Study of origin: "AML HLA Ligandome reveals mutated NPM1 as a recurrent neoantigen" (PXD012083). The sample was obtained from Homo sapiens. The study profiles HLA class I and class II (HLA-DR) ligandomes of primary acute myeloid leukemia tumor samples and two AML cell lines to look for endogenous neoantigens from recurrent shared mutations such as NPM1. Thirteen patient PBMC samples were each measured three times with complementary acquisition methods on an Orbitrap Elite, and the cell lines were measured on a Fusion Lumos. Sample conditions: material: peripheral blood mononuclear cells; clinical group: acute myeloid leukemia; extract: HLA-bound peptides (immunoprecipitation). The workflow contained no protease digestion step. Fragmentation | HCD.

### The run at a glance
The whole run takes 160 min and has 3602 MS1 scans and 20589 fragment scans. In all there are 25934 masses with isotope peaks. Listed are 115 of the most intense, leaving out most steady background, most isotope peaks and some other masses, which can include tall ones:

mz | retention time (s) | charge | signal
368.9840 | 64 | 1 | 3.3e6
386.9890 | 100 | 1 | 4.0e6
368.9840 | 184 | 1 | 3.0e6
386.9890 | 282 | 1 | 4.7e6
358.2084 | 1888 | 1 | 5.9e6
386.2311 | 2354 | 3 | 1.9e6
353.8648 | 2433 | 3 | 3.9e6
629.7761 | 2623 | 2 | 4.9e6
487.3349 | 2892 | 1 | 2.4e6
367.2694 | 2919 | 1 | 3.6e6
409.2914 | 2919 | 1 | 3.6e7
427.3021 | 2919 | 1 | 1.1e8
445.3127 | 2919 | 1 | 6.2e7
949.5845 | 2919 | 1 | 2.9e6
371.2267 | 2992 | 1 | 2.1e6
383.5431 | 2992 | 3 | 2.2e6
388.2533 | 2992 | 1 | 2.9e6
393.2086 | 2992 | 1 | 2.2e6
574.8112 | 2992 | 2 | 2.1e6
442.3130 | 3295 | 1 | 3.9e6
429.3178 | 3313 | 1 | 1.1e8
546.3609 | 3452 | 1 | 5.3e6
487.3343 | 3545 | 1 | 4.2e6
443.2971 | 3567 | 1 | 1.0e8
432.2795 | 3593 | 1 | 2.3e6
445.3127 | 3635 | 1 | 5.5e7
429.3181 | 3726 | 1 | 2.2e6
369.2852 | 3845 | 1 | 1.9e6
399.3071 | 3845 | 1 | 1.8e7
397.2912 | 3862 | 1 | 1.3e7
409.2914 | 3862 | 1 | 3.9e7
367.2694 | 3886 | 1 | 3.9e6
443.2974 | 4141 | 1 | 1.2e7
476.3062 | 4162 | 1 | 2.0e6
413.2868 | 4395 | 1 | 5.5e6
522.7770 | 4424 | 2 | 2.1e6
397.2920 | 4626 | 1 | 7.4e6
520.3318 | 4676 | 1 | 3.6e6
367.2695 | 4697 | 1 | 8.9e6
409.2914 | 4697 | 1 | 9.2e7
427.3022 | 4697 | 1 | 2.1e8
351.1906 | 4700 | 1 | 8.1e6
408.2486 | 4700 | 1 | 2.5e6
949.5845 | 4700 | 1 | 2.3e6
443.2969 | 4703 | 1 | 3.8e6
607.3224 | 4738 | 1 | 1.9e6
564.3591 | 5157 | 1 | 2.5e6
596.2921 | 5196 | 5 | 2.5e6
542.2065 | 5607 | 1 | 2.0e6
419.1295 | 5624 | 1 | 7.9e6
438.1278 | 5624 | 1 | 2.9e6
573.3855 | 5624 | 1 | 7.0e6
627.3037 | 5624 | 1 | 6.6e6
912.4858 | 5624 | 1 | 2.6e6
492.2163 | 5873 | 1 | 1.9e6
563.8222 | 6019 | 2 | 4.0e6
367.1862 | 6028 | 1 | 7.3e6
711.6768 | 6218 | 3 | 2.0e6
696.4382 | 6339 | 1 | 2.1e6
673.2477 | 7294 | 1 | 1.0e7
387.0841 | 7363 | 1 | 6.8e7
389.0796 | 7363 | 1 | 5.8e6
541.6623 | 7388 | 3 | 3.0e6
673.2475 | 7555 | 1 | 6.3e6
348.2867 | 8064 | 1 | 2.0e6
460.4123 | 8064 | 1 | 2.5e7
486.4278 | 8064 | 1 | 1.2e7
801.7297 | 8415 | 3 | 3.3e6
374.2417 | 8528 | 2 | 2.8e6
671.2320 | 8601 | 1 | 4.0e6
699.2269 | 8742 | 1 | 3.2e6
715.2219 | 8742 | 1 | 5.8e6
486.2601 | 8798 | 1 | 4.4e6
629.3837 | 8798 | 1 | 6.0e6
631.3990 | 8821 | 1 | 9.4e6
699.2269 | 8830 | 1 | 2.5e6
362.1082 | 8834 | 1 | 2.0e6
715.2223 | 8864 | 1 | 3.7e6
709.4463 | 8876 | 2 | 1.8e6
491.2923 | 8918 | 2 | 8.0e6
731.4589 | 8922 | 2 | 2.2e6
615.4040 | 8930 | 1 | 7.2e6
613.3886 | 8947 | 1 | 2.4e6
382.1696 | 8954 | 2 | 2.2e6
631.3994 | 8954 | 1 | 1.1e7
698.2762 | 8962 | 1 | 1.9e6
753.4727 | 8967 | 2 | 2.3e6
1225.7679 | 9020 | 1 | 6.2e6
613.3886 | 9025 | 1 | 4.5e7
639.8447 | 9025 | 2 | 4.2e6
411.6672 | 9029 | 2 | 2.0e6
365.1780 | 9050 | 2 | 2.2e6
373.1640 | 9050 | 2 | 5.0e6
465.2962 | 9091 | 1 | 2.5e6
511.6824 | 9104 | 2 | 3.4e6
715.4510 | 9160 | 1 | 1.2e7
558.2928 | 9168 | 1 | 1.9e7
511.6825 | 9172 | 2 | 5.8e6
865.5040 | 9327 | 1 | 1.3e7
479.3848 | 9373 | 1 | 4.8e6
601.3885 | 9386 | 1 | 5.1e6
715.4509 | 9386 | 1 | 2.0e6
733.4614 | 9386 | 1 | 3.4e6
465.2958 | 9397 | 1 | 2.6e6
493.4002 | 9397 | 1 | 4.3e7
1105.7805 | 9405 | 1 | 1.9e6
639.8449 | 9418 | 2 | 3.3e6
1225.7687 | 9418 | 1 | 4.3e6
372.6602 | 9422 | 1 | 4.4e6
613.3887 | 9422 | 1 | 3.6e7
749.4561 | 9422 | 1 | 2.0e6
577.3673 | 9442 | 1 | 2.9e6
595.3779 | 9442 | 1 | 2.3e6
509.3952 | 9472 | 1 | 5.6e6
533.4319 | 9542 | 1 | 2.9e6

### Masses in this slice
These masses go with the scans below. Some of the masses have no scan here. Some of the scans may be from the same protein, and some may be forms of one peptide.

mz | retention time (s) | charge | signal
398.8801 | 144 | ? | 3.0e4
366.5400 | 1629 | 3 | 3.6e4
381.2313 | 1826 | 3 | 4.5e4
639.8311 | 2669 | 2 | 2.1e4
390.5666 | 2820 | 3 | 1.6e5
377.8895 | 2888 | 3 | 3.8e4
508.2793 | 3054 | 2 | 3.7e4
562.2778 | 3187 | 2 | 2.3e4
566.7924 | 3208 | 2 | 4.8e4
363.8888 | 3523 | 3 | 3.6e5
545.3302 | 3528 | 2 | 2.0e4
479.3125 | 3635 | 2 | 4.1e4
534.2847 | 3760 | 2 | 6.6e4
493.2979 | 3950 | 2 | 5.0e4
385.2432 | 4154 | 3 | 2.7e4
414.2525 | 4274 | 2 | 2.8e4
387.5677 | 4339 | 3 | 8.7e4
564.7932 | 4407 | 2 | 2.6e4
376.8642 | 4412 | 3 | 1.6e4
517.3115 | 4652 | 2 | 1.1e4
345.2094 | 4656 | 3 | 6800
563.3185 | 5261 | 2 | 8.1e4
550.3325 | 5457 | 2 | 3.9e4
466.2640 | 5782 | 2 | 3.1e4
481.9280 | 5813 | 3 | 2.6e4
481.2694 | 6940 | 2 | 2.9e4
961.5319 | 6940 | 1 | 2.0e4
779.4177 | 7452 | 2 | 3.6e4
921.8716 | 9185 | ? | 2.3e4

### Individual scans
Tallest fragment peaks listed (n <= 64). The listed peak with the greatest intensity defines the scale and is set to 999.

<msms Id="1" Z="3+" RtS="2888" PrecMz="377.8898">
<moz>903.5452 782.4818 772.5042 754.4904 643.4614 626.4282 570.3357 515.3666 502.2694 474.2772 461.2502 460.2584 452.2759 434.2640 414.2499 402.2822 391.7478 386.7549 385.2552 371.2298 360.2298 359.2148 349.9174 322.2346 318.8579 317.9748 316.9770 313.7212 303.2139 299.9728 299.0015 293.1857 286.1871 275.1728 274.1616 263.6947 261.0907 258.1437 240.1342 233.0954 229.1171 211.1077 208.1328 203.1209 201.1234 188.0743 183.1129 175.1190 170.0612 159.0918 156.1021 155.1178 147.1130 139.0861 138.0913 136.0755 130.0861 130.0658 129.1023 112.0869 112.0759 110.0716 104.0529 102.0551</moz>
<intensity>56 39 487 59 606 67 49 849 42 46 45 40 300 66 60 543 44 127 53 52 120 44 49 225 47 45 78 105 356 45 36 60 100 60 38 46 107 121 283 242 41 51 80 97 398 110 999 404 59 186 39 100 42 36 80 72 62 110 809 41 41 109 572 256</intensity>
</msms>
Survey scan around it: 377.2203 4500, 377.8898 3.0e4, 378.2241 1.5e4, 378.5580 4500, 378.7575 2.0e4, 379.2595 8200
Interpreted peaks:
- 102.06: a1+
- 104.05: imm(M)
- 112.09: imm(R-NH3)
- 175.12: y1+
- 201.12: a2+
- 211.11: b2-H2O+
- 229.12: b2+
- 233.10: internal ME-CO
- 240.13: internal EK-H2O
- 258.14: internal EK
- 261.09: internal ME
- 286.19: y2-NH3+
- 303.21: y2+
- 313.72: y5-NH3++
- 322.23: y5++
- 371.23: internal EKL
- 385.26: y3-NH3+
- 386.75: y6++
- 402.28: y3+
- 452.28: y7++
- 502.27: internal MEKL
- 515.37: y4+
- 643.46: y5+
- 754.49: y6-H2O+
- 772.50: y6+
- 903.55: y7+
Best hit: EVMEKLVKR
Assignment confidence: 99%
Other candidates: none in contention
Source protein: Zinc finger and BTB domain-containing protein 40 (ZBTB40, Q9NUA8)

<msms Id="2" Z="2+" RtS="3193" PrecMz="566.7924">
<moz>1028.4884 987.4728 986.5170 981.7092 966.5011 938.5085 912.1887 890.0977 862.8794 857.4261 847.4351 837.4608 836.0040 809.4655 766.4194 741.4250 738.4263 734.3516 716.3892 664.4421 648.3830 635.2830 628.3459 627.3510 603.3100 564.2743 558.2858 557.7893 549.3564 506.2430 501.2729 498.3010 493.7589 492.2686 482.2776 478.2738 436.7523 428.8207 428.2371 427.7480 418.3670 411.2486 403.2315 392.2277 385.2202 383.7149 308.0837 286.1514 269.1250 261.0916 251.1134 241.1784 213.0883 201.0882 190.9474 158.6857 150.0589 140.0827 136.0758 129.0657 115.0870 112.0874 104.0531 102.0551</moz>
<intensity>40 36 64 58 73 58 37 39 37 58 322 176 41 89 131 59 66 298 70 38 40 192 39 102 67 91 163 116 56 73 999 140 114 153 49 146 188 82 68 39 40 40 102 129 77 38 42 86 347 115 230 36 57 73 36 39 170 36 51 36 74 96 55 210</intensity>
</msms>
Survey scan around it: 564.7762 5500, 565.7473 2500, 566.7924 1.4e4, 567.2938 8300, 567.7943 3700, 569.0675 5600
Interpreted peaks:
- 102.06: a1+
- 104.05: imm(M)
- 112.09: imm(R-NH3)
- 150.06: y1+
- 201.09: internal AE
- 261.09: y2-H2O+
- 269.13: b2-NH3+
- 286.15: b2+
- 383.71: b6-NH3++
- 385.22: internal VER
- 392.23: b6++
- 427.75: b7++
- 492.27: b8++
- 493.76: y8-NH3++
- 498.30: b4+
- 506.24: y4+
- 557.79: p-H2O++
- 558.29: p-NH3++
- 627.35: b5+
- 635.28: y5+
- 734.35: y6+
- 766.42: b6-NH3+
- 837.46: b7-NH3+
- 847.44: y7+
- 966.50: b8-NH3+
- 986.52: y8-NH3+
Best hit: ERIVERAEM
Assignment confidence: 99%
Other candidates: none in contention
Source protein: SWI/SNF-related matrix-associated actin-dependent regulator of chromatin subfamily A member 5 (SMARCA5, O60264)

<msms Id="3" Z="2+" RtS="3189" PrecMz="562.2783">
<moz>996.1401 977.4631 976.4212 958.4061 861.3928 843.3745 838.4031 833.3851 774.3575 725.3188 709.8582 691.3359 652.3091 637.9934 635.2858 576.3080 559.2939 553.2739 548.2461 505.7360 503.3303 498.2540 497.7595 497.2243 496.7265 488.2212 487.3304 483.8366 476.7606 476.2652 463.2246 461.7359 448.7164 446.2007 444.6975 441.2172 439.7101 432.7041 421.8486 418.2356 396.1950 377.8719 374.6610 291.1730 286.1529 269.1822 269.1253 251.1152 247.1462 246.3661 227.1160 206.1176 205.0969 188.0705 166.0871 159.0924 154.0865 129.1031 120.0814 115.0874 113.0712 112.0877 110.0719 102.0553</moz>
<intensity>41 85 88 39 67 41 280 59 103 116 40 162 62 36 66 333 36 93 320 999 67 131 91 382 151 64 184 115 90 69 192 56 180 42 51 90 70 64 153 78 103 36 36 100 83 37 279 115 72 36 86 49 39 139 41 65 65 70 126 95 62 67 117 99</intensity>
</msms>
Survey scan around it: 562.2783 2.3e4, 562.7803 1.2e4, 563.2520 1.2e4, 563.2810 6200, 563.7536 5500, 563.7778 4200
Interpreted peaks:
- 102.06: a1+
- 112.09: imm(R-NH3)
- 120.08: imm(F)
- 269.13: b2-NH3+
- 286.15: b2+
- 396.20: b6++
- 439.71: b7++
- 446.20: internal DSRS
- 488.22: b8-NH3++
- 496.73: b8++
- 497.76: y8++
- 548.25: b4+
- 553.27: p-H2O++
- 559.29: y5-NH3+
- 576.31: y5+
- 635.29: b5+
- 691.34: y6+
- 774.36: b6-NH3+
- 838.40: y7+
- 861.39: b7-NH3+
- 977.46: y8-NH3+
Best hit: ERFDSRSNL
Assignment confidence: 99%
Other candidates: none in contention
Source protein: Zinc finger and BTB domain-containing protein 25 (ZBTB25, P24278)

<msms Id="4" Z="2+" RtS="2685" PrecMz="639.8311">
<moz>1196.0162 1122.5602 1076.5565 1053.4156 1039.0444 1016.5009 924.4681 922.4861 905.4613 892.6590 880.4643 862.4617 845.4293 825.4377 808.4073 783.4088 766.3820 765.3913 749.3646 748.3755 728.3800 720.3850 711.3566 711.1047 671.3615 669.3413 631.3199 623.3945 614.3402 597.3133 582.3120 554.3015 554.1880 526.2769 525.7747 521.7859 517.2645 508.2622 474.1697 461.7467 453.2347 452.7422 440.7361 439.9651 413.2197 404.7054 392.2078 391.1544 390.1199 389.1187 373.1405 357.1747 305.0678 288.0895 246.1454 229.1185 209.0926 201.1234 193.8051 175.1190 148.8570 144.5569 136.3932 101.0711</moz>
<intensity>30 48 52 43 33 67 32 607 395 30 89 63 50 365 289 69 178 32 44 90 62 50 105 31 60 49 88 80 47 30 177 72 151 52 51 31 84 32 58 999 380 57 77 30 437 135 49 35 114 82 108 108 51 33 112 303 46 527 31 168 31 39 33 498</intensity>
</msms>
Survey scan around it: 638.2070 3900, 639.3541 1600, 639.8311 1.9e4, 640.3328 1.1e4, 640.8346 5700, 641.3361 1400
Interpreted peaks:
- 101.07: imm(Q)
- 175.12: y1+
- 201.12: a2+
- 229.12: b2+
- 357.17: b3+
- 404.71: y8-NH3++
- 413.22: y8++
- 452.74: y9-H2O++
- 453.23: y9-NH3++
- 461.75: y9++
- 517.26: y10-NH3++
- 525.77: y10++
- 526.28: y10++ 13C
- 582.31: y11++
- 597.31: y5-NH3+
- 614.34: y5+
- 631.32: p-NH3++
- 671.36: y6+
- 711.36: y7-NH3+
- 728.38: y7+
- 808.41: y8-NH3+
- 825.44: y8+
- 905.46: y9-NH3+
- 922.49: y9+
Best hit: DLQPPGGPGRER
Assignment confidence: 99%
Other candidates: none in contention
Source protein: Mitogen-activated protein kinase kinase kinase 11 (MAP3K11, Q16584)

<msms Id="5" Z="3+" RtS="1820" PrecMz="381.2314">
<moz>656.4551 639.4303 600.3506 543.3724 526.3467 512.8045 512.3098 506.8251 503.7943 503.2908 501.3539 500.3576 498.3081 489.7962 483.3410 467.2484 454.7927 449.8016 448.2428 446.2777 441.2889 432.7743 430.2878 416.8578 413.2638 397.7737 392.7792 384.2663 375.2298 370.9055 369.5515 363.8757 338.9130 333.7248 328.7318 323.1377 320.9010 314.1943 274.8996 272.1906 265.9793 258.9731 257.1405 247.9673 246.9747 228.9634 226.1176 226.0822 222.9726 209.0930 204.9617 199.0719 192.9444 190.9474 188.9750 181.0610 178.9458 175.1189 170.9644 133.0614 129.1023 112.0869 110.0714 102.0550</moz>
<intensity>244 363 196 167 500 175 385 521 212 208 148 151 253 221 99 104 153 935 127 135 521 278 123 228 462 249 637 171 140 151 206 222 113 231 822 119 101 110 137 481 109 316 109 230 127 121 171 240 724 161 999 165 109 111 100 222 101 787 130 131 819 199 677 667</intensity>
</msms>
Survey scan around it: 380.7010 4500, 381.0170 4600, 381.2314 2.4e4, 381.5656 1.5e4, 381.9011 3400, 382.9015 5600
Interpreted peaks:
- 102.06: a1+
- 112.09: imm(R-NH3)
- 175.12: y1+
- 226.08: b2-H2O+
- 272.19: y4++
- 314.19: y2-NH3+
- 328.73: y5++
- 375.23: p-H2O+++
- 384.27: y6-NH3++
- 392.78: y6++
- 413.26: y3-NH3+
- 430.29: y3+
- 441.29: y7-NH3++
- 449.80: y7++
- 498.31: y8-NH3++
- 506.83: y8++
- 526.35: y4-NH3+
- 543.37: y4+
- 639.43: y5-NH3+
- 656.46: y5+
Best hit: ENNKLIVRR
Assignment confidence: 99%
Other candidates: none in contention
Source protein: Coagulation factor XIII A chain (F13A1, P00488)

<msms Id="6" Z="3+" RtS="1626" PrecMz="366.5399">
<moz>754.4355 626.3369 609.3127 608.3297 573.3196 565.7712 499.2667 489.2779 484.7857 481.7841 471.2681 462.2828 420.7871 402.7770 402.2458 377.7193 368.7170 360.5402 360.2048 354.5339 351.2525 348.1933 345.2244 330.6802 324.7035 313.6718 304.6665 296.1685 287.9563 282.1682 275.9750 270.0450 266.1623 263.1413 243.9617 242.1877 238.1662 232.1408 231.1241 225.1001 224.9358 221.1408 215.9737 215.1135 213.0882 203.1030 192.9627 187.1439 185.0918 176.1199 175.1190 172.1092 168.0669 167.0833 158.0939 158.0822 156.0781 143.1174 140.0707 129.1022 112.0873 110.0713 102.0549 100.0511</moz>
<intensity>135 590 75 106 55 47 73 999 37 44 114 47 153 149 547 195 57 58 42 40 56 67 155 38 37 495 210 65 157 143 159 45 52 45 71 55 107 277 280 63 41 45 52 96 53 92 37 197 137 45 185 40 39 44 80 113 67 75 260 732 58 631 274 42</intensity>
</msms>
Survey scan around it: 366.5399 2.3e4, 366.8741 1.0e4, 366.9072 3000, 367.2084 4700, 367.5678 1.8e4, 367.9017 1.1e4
Interpreted peaks:
- 102.05: a1+
- 110.07: imm(H)
- 112.09: imm(R-NH3)
- 158.09: y1-NH3+
- 175.12: y1+
- 203.10: a2+
- 213.09: b2-H2O+
- 215.11: y2-NH3+
- 225.10: internal HS
- 232.14: y2+
- 238.17: internal KH-CO
- 242.19: internal LK
- 266.16: internal KH
- 296.17: b5-H2O++
- 304.67: y6-H2O++
- 313.67: y6++
- 345.22: y3+
- 360.54: p-H2O+++
- 368.72: y7-H2O++
- 377.72: y7++
- 402.25: y4+
- 471.27: y5-H2O+
- 484.79: y9++
- 489.28: y5+
- 608.33: y6-H2O+
- 609.31: y6-NH3+
- 626.34: y6+
- 754.44: y7+
Best hit: ETLKHSGIGR
Assignment confidence: 99%
Other candidates: none in contention
Source protein: Protein IWS1 homolog (IWS1, Q96ST2)

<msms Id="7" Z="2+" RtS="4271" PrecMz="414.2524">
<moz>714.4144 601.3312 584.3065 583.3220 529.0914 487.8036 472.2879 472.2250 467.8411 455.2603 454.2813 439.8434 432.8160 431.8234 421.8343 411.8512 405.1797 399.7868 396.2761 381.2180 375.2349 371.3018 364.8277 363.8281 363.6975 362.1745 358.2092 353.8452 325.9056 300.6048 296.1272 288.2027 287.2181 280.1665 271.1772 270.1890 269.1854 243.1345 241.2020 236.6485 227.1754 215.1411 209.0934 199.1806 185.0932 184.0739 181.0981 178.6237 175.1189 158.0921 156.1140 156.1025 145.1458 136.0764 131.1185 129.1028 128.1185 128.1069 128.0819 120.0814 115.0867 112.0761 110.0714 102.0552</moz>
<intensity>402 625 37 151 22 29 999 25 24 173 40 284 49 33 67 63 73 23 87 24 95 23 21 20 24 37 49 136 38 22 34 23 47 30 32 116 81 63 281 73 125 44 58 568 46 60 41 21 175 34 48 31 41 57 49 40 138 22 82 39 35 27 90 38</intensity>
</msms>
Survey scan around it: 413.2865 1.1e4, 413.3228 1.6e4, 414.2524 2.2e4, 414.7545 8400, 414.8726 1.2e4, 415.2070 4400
Interpreted peaks: nothing assigned
Best hit: unknown

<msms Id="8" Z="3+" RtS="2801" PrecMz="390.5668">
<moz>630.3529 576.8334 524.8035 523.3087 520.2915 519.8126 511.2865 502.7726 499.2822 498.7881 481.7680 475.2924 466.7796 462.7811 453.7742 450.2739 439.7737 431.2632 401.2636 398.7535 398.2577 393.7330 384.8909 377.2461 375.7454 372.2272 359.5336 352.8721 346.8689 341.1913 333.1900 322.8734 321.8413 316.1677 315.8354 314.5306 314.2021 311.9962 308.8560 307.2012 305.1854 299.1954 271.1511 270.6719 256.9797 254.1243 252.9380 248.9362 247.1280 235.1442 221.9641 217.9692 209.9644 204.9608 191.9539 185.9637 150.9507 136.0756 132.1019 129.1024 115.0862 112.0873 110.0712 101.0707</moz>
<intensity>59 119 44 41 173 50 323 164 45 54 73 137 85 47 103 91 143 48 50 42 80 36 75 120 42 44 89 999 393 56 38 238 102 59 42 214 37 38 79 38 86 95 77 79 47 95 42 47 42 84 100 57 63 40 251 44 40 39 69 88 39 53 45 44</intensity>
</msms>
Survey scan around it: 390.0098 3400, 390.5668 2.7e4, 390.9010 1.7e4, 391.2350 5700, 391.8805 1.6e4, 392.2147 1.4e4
Interpreted peaks:
- 101.07: imm(Q)
- 112.09: imm(R-NH3)
- 132.10: y1+
- 247.13: y2+
- 254.12: b2-NH3+
- 270.67: b4++
- 271.15: b2+
- 384.89: p-NH3+++
- 393.73: y6++
- 398.26: b6++
- 450.27: y7++
- 453.77: b7-NH3++
- 511.29: b8-NH3++
- 519.81: y8-NH3++
- 523.31: b4-NH3+
- 630.35: y5+
Best hit: NRIRVRQDL
Assignment confidence: 99%
Other candidates: none in contention
Source protein: Nucleus accumbens-associated protein 1 (NACC1, Q96RE7)

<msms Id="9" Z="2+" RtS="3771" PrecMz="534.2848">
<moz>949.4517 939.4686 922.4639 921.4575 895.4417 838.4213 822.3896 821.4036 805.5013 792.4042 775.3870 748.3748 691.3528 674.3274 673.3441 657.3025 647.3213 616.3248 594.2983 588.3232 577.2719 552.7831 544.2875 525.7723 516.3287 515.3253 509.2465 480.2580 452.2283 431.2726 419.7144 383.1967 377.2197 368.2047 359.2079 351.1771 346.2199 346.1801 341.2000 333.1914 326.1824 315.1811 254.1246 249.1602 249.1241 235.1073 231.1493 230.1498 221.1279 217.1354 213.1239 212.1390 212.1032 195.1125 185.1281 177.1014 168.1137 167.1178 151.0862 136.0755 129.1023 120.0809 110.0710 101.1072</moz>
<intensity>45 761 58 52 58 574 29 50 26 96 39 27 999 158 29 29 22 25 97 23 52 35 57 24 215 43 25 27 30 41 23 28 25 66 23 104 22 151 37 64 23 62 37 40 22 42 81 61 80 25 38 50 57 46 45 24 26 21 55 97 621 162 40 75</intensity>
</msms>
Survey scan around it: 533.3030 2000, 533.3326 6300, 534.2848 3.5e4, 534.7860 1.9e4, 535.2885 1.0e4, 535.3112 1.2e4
Interpreted peaks:
- 101.11: a1+
- 120.08: imm(F)
- 212.10: internal PN
- 212.14: b2-H2O+
- 213.12: b2-NH3+
- 221.13: internal TF-CO
- 230.15: b2+
- 249.12: internal TF
- 346.18: y6++
- 359.21: b3-H2O+
- 368.20: internal PNR
- 377.22: b3+
- 419.71: y7++
- 480.26: y4+
- 525.77: p-NH3++
- 577.27: y5-NH3+
- 594.30: y5+
- 673.34: y6-H2O+
- 674.33: y6-NH3+
- 691.35: y6+
- 838.42: y7+
- 921.46: y8-H2O+
- 922.46: y8-H2O+ 13C
- 939.47: y8+
Best hit: KTFPNRTGF
Assignment confidence: 99%
Other candidates: none in contention
Source protein: Prolyl 3-hydroxylase OGFOD1 (OGFOD1, Q8N543)

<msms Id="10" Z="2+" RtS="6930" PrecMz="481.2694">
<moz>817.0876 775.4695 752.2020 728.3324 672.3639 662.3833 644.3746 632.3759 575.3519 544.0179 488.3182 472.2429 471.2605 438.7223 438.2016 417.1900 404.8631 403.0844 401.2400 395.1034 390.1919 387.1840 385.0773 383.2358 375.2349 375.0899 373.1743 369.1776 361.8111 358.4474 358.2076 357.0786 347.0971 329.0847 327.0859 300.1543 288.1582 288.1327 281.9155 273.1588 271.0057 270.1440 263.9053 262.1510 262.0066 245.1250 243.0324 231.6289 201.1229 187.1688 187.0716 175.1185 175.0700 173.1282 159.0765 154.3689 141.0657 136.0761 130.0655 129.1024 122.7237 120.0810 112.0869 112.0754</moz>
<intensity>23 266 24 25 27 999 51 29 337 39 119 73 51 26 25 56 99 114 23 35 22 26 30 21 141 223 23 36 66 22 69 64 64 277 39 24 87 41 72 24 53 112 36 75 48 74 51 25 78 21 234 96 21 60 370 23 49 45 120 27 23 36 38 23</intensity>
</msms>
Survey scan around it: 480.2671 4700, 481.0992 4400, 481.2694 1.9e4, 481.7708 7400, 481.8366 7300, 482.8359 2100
Interpreted peaks:
- 112.09: imm(R-NH3)
- 159.08: a2+
- 173.13: internal LS-CO
- 175.07: internal SS
- 175.12: y1+
- 187.07: b2+
- 201.12: internal LS
- 245.13: y2-NH3+
- 262.15: y2+
- 300.15: b3+
- 358.21: y3-NH3+
- 369.18: b4-H2O+
- 375.23: y3+
- 387.18: b4+
- 401.24: internal LSSI
- 488.32: y4+
- 575.35: y5+
- 644.37: y6-H2O+
- 662.38: y6+
- 775.47: y7+
Best hit: DALSSIISR
Assignment confidence: 99%
Other candidates: none in contention
Source protein: Syntaxin-8 (STX8, Q9UNK0)

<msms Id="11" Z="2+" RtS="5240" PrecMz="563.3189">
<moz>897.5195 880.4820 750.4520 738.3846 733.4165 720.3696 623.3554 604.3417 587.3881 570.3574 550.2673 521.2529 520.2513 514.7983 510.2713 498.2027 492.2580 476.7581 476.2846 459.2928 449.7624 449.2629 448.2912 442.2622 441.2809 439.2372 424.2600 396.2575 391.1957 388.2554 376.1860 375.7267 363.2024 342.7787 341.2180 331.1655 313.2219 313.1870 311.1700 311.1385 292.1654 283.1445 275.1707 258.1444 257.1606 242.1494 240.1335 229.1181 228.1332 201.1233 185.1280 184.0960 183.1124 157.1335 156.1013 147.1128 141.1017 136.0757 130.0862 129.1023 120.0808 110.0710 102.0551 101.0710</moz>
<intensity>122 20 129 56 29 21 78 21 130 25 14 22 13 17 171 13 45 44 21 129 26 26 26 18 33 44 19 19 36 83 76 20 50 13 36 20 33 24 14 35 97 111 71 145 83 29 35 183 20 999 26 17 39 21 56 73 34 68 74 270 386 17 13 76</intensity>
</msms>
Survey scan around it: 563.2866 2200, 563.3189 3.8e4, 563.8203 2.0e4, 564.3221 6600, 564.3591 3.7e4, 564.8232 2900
Interpreted peaks:
- 101.07: imm(Q)
- 120.08: imm(F)
- 129.10: y1-H2O+
- 130.09: y1-NH3+
- 136.08: imm(Y)
- 147.11: y1+
- 157.13: internal AI-CO
- 185.13: internal AI
- 201.12: a2+
- 229.12: b2+
- 242.15: internal IQ
- 257.16: y2-H2O+
- 258.14: y2-NH3+
- 275.17: y2+
- 283.14: internal FY-CO
- 292.17: internal YK
- 311.14: internal FY
- 313.19: internal AIQ
- 313.22: internal KAI
- 363.20: internal YKA
- 375.73: y6++
- 376.19: b3+
- 388.26: y3+
- 439.24: internal FYK
- 441.28: y4-H2O+
- 442.26: y4-NH3+
- 449.26: y7++
- 449.76: y7++ 13C
- 459.29: y4+
- 476.28: internal YKAI
- 510.27: internal FYKA
- 570.36: y5-NH3+
- 587.39: y5+
- 720.37: b6-H2O+
- 738.38: b6+
- 750.45: y6+
- 897.52: y7+
Best hit: DIFYKAIQK
Assignment confidence: 99%
Other candidates: none in contention
Source protein: Lanosterol 14-alpha demethylase (CYP51A1, Q16850)

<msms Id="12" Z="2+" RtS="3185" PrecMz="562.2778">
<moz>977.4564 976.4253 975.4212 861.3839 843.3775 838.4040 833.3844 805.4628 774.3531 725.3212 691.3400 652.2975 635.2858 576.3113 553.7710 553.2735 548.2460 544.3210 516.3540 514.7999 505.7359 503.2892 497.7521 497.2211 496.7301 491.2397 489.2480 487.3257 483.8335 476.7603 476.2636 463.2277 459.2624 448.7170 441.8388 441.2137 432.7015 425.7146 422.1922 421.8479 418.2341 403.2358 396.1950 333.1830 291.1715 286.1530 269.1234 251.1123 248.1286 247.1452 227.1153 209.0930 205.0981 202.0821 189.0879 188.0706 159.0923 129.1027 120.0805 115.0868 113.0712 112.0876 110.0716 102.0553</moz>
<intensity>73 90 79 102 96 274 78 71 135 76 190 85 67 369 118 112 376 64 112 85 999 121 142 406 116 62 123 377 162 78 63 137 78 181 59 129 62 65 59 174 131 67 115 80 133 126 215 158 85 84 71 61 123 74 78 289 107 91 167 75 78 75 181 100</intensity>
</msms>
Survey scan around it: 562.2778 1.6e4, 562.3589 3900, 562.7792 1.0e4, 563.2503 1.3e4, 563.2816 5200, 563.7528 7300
The same precursor as scan 3 and at about the same time. Recurring here: scan 3's b4+, b5+, b6++, b8++, y5+, y6+, y7+ and y8++.
Interpreted peaks:
- 102.06: a1+
- 112.09: imm(R-NH3)
- 120.08: imm(F)
- 269.12: b2-NH3+
- 286.15: b2+
- 333.18: y3+
- 396.20: b6++
- 489.25: y8-NH3++
- 496.73: b8++
- 497.75: y8++
- 548.25: b4+
- 553.27: p-H2O++
- 553.77: p-NH3++
- 576.31: y5+
- 635.29: b5+
- 691.34: y6+
- 774.35: b6-NH3+
- 838.40: y7+
- 861.38: b7-NH3+
- 975.42: b8-NH3+
- 976.43: b8-NH3+ 13C
Best hit: ERFDSRSNL
Assignment confidence: 99%
Other candidates: none in contention
Source protein: Zinc finger and BTB domain-containing protein 25 (ZBTB25, P24278)

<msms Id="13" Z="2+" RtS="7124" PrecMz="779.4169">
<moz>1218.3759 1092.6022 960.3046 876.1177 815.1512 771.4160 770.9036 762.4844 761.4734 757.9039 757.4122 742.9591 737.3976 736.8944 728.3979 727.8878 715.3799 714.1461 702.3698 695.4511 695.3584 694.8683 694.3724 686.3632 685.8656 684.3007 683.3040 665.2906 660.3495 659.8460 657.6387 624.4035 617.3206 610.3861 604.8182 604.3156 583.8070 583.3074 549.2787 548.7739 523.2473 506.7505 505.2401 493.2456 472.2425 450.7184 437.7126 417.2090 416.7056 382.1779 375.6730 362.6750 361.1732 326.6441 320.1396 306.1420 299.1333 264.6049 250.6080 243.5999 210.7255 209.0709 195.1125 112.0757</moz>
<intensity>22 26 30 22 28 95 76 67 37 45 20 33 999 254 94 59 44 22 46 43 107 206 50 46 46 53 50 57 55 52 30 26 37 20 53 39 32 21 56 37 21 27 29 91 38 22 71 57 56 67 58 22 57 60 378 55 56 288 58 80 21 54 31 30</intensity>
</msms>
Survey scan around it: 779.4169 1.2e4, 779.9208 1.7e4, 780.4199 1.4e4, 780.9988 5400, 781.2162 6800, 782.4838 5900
Interpreted peaks: nothing assigned
Best hit: no reliable match

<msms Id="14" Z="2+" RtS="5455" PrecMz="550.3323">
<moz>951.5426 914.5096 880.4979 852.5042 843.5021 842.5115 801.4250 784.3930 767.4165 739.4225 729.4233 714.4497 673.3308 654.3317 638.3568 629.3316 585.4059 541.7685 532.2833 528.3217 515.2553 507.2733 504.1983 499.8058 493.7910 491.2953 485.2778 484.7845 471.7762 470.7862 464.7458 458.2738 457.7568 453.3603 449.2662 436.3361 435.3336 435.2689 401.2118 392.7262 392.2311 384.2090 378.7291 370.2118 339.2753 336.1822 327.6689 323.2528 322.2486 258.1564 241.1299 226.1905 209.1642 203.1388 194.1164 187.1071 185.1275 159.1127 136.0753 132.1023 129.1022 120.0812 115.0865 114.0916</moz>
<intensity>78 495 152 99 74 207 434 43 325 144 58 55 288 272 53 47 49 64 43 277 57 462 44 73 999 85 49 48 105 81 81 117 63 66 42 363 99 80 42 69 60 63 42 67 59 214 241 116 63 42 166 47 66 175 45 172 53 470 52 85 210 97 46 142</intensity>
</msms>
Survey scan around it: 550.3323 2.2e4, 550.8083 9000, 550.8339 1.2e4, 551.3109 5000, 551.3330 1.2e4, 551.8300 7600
Interpreted peaks:
- 114.09: y1-H2O+
- 132.10: y1+
- 185.13: y2-H2O+
- 203.14: y2+
- 241.13: b2-NH3+
- 258.16: b2+
- 327.67: b5-NH3++
- 336.18: b5++
- 384.21: b6-NH3++
- 392.73: b6++
- 449.27: b7++
- 484.78: b8++
- 491.30: y8-NH3++
- 499.81: y8++
- 515.26: b4+
- 585.41: y5+
- 654.33: b5-NH3+
- 714.45: y6+
- 767.42: b6-NH3+
- 842.51: y7+
- 880.50: b7-NH3+
- 951.54: b8-NH3+
Best hit: TRQERILAL
Assignment confidence: 99%
Other candidates: none in contention
Source protein: Abscission/NoCut checkpoint regulator (ZFYVE19, Q96K21)

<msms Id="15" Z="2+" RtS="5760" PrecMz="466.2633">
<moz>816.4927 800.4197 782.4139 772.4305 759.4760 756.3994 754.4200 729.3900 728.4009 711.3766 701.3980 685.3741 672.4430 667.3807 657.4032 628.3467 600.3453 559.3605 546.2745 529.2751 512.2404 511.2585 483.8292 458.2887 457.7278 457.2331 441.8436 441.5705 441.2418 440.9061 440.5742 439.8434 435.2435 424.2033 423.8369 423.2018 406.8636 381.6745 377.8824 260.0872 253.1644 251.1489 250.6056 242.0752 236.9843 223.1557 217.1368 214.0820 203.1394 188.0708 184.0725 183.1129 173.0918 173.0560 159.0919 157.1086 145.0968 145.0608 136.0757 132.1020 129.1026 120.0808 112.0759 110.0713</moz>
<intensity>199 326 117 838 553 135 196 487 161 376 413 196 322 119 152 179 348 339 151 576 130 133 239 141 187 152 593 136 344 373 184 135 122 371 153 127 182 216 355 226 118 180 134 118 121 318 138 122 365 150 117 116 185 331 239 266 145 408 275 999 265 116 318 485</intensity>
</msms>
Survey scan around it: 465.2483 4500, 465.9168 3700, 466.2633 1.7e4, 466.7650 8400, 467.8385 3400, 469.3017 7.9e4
Interpreted peaks:
- 132.10: y1+
- 145.06: a2+
- 173.06: b2+
- 203.14: y2+
- 242.08: b3-H2O+
- 260.09: b3+
- 511.26: b5-H2O+
- 512.24: b5-NH3+
- 529.28: b5+
- 559.36: y5+
- 600.35: a6+
- 628.35: b6+
- 672.44: y6+
- 701.40: a7+
- 711.38: b7-H2O+
- 729.39: b7+
- 759.48: y7+
- 772.43: a8+
- 782.41: b8-H2O+
- 800.42: b8+
- 816.49: y8+
Best hit: DGSLRVTAL
Assignment confidence: 99%
Other candidates: none in contention
Source protein: Neurobeachin-like protein 2 (NBEAL2, Q6ZNJ1)

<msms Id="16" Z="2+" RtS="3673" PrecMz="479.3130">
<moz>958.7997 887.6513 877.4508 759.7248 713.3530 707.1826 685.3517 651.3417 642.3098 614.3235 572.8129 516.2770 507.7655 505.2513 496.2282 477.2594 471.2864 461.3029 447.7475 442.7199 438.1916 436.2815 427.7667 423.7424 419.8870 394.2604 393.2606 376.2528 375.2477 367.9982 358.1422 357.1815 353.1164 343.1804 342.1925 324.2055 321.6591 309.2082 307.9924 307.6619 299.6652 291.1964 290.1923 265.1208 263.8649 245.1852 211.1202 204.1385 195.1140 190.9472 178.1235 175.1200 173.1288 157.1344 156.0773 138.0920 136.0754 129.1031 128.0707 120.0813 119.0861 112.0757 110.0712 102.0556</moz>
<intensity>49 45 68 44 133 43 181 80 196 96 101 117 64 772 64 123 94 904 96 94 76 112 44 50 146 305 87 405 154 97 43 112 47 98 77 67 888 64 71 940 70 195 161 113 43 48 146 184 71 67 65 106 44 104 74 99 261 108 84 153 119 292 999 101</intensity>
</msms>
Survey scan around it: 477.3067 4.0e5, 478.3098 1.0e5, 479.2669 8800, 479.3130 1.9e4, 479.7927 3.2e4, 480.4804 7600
Interpreted peaks: nothing assigned
Best hit: unassigned

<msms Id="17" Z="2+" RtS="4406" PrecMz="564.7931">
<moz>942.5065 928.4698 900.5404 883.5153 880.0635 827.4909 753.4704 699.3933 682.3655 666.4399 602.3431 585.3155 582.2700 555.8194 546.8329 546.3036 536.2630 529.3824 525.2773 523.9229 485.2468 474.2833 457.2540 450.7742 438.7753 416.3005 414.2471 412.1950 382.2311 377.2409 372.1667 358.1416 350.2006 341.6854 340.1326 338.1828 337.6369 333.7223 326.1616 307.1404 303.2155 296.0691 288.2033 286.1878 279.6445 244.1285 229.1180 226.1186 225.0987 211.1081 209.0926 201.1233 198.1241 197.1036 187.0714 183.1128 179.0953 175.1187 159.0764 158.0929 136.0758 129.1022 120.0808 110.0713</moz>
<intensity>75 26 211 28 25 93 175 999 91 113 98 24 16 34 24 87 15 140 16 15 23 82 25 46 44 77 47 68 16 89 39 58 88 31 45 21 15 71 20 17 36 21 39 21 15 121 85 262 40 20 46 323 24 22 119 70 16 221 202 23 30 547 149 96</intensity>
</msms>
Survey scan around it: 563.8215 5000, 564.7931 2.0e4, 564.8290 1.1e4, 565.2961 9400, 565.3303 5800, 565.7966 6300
Interpreted peaks:
- 158.09: y1-NH3+
- 159.08: a2+
- 175.12: y1+
- 187.07: b2+
- 198.12: internal PQ-CO
- 226.12: internal PQ
- 244.13: internal DK
- 288.20: y2+
- 341.69: y5-NH3++
- 350.20: y5++
- 412.20: b7-H2O++
- 414.25: y6++
- 457.25: y3-NH3+
- 474.28: y3+
- 585.32: y4-NH3+
- 602.34: y4+
- 682.37: y5-NH3+
- 699.39: y5+
- 827.49: y6+
- 942.51: y7+
Best hit: DADKPQWLR
Assignment confidence: 99%
Other candidates: none in contention
Source protein: Protein MON2 homolog (MON2, Q7Z3U7)

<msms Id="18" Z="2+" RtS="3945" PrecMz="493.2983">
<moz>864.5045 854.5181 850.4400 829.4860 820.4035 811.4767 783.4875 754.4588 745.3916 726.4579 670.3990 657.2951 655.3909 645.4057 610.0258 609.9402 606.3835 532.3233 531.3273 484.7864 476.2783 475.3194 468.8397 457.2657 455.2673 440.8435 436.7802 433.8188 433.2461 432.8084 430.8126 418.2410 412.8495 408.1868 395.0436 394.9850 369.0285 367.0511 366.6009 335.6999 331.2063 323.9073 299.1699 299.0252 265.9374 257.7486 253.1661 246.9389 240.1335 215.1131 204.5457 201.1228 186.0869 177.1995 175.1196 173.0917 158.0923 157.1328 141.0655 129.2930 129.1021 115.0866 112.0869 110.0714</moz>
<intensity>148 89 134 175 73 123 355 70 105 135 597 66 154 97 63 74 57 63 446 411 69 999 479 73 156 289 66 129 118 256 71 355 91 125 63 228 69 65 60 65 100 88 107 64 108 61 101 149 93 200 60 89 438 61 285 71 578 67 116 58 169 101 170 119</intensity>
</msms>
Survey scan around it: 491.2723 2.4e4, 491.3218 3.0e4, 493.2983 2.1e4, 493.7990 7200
Interpreted peaks:
- 112.09: imm(R-NH3)
- 158.09: a2+
- 175.12: y1+
- 186.09: b2+
- 201.12: internal LS
- 215.11: y2-NH3+
- 299.17: b3+
- 331.21: y3+
- 335.70: y6-NH3++
- 418.24: y4+
- 455.27: b4+
- 484.79: p-NH3++
- 531.33: y5+
- 655.39: b6+
- 670.40: y6-NH3+
- 726.46: a7+
- 754.46: b7+
- 783.49: y7-NH3+
- 811.48: b8+
- 854.52: y8-NH3+
Best hit: NALRLSVGR
Assignment confidence: 99%
Other candidates: none in contention
Source protein: Selenocysteine lyase (SCLY, Q96I15)

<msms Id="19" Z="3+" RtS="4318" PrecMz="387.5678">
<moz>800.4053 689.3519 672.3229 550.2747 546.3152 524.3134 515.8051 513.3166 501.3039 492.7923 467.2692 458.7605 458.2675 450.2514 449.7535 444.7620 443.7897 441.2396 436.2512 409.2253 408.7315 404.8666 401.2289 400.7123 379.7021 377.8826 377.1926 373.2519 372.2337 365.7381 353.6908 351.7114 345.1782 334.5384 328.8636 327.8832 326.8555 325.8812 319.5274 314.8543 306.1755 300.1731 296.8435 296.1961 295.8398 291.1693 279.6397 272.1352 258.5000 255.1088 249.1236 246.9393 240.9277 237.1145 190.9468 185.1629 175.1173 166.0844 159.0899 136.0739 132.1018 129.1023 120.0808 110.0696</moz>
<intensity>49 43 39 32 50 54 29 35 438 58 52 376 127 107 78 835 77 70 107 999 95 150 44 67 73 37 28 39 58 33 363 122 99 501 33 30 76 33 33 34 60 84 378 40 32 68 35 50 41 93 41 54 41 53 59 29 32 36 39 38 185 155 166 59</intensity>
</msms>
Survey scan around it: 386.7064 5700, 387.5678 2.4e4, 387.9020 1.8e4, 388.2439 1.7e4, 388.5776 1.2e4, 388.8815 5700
Interpreted peaks:
- 120.08: imm(F)
- 132.10: y1+
- 255.11: b2-NH3+
- 272.14: b2+
- 345.18: b5++
- 400.71: b6-NH3++
- 409.23: b6++
- 449.75: b7-H2O++
- 450.25: b7-NH3++
- 458.76: b7++
- 546.32: internal FNRK
- 672.32: b5-NH3+
- 689.35: b5+
Best hit: DRFNRKVIL
Assignment confidence: 99%
Other candidates: none in contention
Source protein: Sphingosine-1-phosphate transporter SPNS2 (SPNS2, Q8IVW8)

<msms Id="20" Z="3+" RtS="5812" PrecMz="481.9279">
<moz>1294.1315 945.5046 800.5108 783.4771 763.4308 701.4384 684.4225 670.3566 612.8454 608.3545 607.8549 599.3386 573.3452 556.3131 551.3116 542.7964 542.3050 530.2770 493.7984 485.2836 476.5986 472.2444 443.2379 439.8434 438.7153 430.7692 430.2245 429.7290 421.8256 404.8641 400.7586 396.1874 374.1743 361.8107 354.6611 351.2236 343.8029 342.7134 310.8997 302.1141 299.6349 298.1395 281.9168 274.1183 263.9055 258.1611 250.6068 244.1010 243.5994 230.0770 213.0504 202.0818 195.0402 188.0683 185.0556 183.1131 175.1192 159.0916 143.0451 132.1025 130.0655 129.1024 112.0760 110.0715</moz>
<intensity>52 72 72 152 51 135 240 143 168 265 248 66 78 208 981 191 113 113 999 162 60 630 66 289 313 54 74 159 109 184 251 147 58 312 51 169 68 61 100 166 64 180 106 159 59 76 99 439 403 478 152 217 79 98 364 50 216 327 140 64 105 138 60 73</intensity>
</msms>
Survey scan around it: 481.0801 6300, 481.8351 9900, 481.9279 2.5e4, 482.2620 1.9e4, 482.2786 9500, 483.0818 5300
Interpreted peaks:
- 159.09: imm(W)
- 175.12: y1+
- 202.08: a2+
- 213.05: b2-NH3+
- 230.08: b2+
- 274.12: internal DW-CO
- 302.11: internal DW
- 342.71: y5-NH3++
- 351.22: y5++
- 400.76: y6++
- 443.24: y3-NH3+
- 485.28: y7-NH3++
- 493.80: y7++
- 542.31: y8-H2O++
- 542.80: y8-NH3++
- 551.31: y8++
- 573.35: y4+
- 599.34: y9-NH3++
- 607.85: y9++
- 608.35: y9++ 13C
- 701.44: y5+
- 783.48: y6-NH3+
- 800.51: y6+
Best hit: DNIDWVKIRER
Assignment confidence: 99%
Other candidates: none in contention
Source protein: CD2 antigen cytoplasmic tail-binding protein 2 (CD2BP2, O95400)

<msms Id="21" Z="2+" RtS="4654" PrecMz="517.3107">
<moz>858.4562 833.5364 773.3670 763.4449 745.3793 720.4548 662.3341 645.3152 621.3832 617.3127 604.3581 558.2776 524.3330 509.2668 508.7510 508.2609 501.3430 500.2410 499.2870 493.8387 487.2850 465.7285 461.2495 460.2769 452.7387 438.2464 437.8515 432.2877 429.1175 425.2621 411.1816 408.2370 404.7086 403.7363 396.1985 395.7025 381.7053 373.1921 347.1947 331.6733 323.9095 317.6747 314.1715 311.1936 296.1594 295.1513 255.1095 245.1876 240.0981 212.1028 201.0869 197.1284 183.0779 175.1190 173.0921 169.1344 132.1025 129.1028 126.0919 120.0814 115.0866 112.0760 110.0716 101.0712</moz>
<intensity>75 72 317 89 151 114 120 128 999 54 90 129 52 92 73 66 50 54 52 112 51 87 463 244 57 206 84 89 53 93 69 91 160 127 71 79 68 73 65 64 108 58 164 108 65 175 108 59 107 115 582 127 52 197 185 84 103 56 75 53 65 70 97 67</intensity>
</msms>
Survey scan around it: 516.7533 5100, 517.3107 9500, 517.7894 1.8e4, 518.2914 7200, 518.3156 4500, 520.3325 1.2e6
Interpreted peaks:
- 110.07: imm(H)
- 173.09: a2+
- 175.12: y1+
- 183.08: b2-H2O+
- 201.09: b2+
- 295.15: y2-NH3+
- 296.16: b3-H2O+
- 311.19: y5++
- 314.17: b3+
- 408.24: y3-NH3+
- 425.26: y3+
- 524.33: y4+
- 604.36: y5-NH3+
- 621.38: y5+
- 720.45: y6+
- 833.54: y7+
Best hit: EALVPVIHR
Assignment confidence: 99%
Other candidates: none in contention
Source protein: Mitogen-activated protein kinase kinase kinase 11 (MAP3K11, Q16584)

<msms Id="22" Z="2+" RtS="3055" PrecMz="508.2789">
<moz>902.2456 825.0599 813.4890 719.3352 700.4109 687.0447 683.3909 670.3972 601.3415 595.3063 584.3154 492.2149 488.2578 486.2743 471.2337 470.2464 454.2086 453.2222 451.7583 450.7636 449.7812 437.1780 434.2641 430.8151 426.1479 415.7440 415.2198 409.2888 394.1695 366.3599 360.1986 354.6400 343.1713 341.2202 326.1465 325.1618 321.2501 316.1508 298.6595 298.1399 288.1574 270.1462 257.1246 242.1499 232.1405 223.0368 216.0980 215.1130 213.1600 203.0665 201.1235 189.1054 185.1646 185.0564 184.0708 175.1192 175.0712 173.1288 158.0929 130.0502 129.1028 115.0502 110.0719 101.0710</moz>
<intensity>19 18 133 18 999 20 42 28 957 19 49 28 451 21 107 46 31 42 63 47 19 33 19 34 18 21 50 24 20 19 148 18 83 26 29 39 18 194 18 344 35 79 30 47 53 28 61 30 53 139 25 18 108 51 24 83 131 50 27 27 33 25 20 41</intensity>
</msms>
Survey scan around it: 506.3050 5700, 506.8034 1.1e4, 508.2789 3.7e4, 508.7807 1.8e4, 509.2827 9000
Interpreted peaks:
- 101.07: imm(Q)
- 158.09: y1-NH3+
- 173.13: internal SI-CO
- 175.07: a2+
- 175.12: y1+
- 185.06: b2-H2O+
- 185.16: internal IV-CO
- 201.12: internal SI
- 203.07: b2+
- 213.16: internal IV
- 215.11: y2-NH3+
- 232.14: y2+
- 242.15: internal IQ
- 257.12: internal QQ
- 288.16: a3+
- 298.14: b3-H2O+
- 316.15: b3+
- 341.22: internal VIQ
- 343.17: y3-NH3+
- 360.20: y3+
- 415.22: b4+
- 450.76: y8++
- 470.25: y4-H2O+
- 471.23: y4-NH3+
- 488.26: y4+
- 584.32: y5-NH3+
- 601.34: y5+
- 700.41: y6+
- 813.49: y7+
Best hit: DSIVIQQGR
Assignment confidence: 99%
Other candidates: none in contention
Source protein: SWI/SNF-related matrix-associated actin-dependent regulator of chromatin subfamily A member 5 (SMARCA5, O60264) (or a close relative)

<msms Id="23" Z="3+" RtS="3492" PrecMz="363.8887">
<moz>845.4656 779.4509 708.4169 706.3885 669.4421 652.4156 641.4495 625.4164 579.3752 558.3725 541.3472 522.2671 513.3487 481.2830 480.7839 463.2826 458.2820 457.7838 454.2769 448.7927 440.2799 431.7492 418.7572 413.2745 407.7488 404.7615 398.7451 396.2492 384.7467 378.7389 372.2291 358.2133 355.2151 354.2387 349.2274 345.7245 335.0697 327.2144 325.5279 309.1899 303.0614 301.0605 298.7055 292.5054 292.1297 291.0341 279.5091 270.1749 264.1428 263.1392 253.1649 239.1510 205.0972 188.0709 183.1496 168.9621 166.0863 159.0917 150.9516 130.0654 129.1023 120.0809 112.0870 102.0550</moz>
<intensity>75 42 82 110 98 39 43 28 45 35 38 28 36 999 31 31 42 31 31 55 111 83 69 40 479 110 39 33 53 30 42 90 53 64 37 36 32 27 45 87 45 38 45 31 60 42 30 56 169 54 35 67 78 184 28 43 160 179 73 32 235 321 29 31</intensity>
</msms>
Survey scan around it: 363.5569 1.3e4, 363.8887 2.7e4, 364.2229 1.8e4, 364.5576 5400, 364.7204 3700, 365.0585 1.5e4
Interpreted peaks:
- 102.06: imm(E)
- 112.09: imm(R-NH3)
- 120.08: imm(F)
- 166.09: y1+
- 327.21: internal VRA
- 354.24: b6-NH3++
- 358.21: p-NH3+++
- 418.76: b7-NH3++
- 431.75: y7++
- 454.28: b8-NH3++
- 481.28: y8++
- 522.27: y4+
- 706.39: y6+
- 845.47: y7-NH3+
Best hit: KVRALREAF
Assignment confidence: 98%
Other candidates: none in contention
Source protein: Protein transport protein Sec61 subunit alpha isoform 1 (SEC61A1, P61619) (or a close relative)

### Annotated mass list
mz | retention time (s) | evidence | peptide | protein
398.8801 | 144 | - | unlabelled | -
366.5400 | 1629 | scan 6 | ETLKHSGIGR | IWS1
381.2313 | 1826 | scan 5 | ENNKLIVRR | F13A1
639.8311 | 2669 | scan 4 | DLQPPGGPGRER | MAP3K11
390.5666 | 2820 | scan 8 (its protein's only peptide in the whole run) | NRIRVRQDL | NACC1 (rests on one peptide)
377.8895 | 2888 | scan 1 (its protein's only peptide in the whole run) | EVMEKLVKR | ZBTB40 (rests on one peptide)
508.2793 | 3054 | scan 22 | DSIVIQQGR | SMARCA5 (or a close relative)
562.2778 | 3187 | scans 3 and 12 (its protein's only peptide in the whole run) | ERFDSRSNL | ZBTB25 (rests on one peptide)
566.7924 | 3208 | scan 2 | ERIVERAEM | SMARCA5
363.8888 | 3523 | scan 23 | KVRALREAF | SEC61A1 (or a close relative)
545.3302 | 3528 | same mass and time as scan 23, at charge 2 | KVRALREAF | SEC61A1 (or a close relative)
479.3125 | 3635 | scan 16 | unlabelled | -
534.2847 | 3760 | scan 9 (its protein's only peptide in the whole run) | KTFPNRTGF | OGFOD1 (rests on one peptide)
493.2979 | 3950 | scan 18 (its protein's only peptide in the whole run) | NALRLSVGR | SCLY (rests on one peptide)
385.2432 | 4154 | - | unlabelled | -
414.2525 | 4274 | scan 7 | unlabelled | -
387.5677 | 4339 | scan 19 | DRFNRKVIL | SPNS2
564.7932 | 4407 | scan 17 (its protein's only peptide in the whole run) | DADKPQWLR | MON2 (rests on one peptide)
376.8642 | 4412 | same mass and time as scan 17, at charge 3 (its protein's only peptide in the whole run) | DADKPQWLR | MON2 (rests on one peptide)
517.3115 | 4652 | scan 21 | EALVPVIHR | MAP3K11
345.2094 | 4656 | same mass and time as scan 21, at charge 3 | EALVPVIHR | MAP3K11
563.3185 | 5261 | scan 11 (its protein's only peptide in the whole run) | DIFYKAIQK | CYP51A1 (rests on one peptide)
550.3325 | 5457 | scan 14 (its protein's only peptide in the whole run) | TRQERILAL | ZFYVE19 (rests on one peptide)
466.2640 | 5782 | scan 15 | DGSLRVTAL | NBEAL2
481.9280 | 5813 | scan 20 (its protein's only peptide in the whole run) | DNIDWVKIRER | CD2BP2 (rests on one peptide)
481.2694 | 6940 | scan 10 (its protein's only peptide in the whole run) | DALSSIISR | STX8 (rests on one peptide)
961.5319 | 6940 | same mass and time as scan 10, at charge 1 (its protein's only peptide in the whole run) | DALSSIISR | STX8 (rests on one peptide)
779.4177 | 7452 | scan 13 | unlabelled | -
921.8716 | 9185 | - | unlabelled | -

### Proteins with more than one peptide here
- Scans 2 and 22: 2 peptides of SWI/SNF-related matrix-associated actin-dependent regulator of chromatin subfamily A member 5 (SMARCA5, O60264). These scans cover residues 615-623 and 628-636 of its 1052 residues. 1 of the peptides could also come from a close relative.
- Scans 4 and 21: 2 peptides of Mitogen-activated protein kinase kinase kinase 11 (MAP3K11, Q16584). These scans cover residues 232-240 and 660-671 of its 847 residues.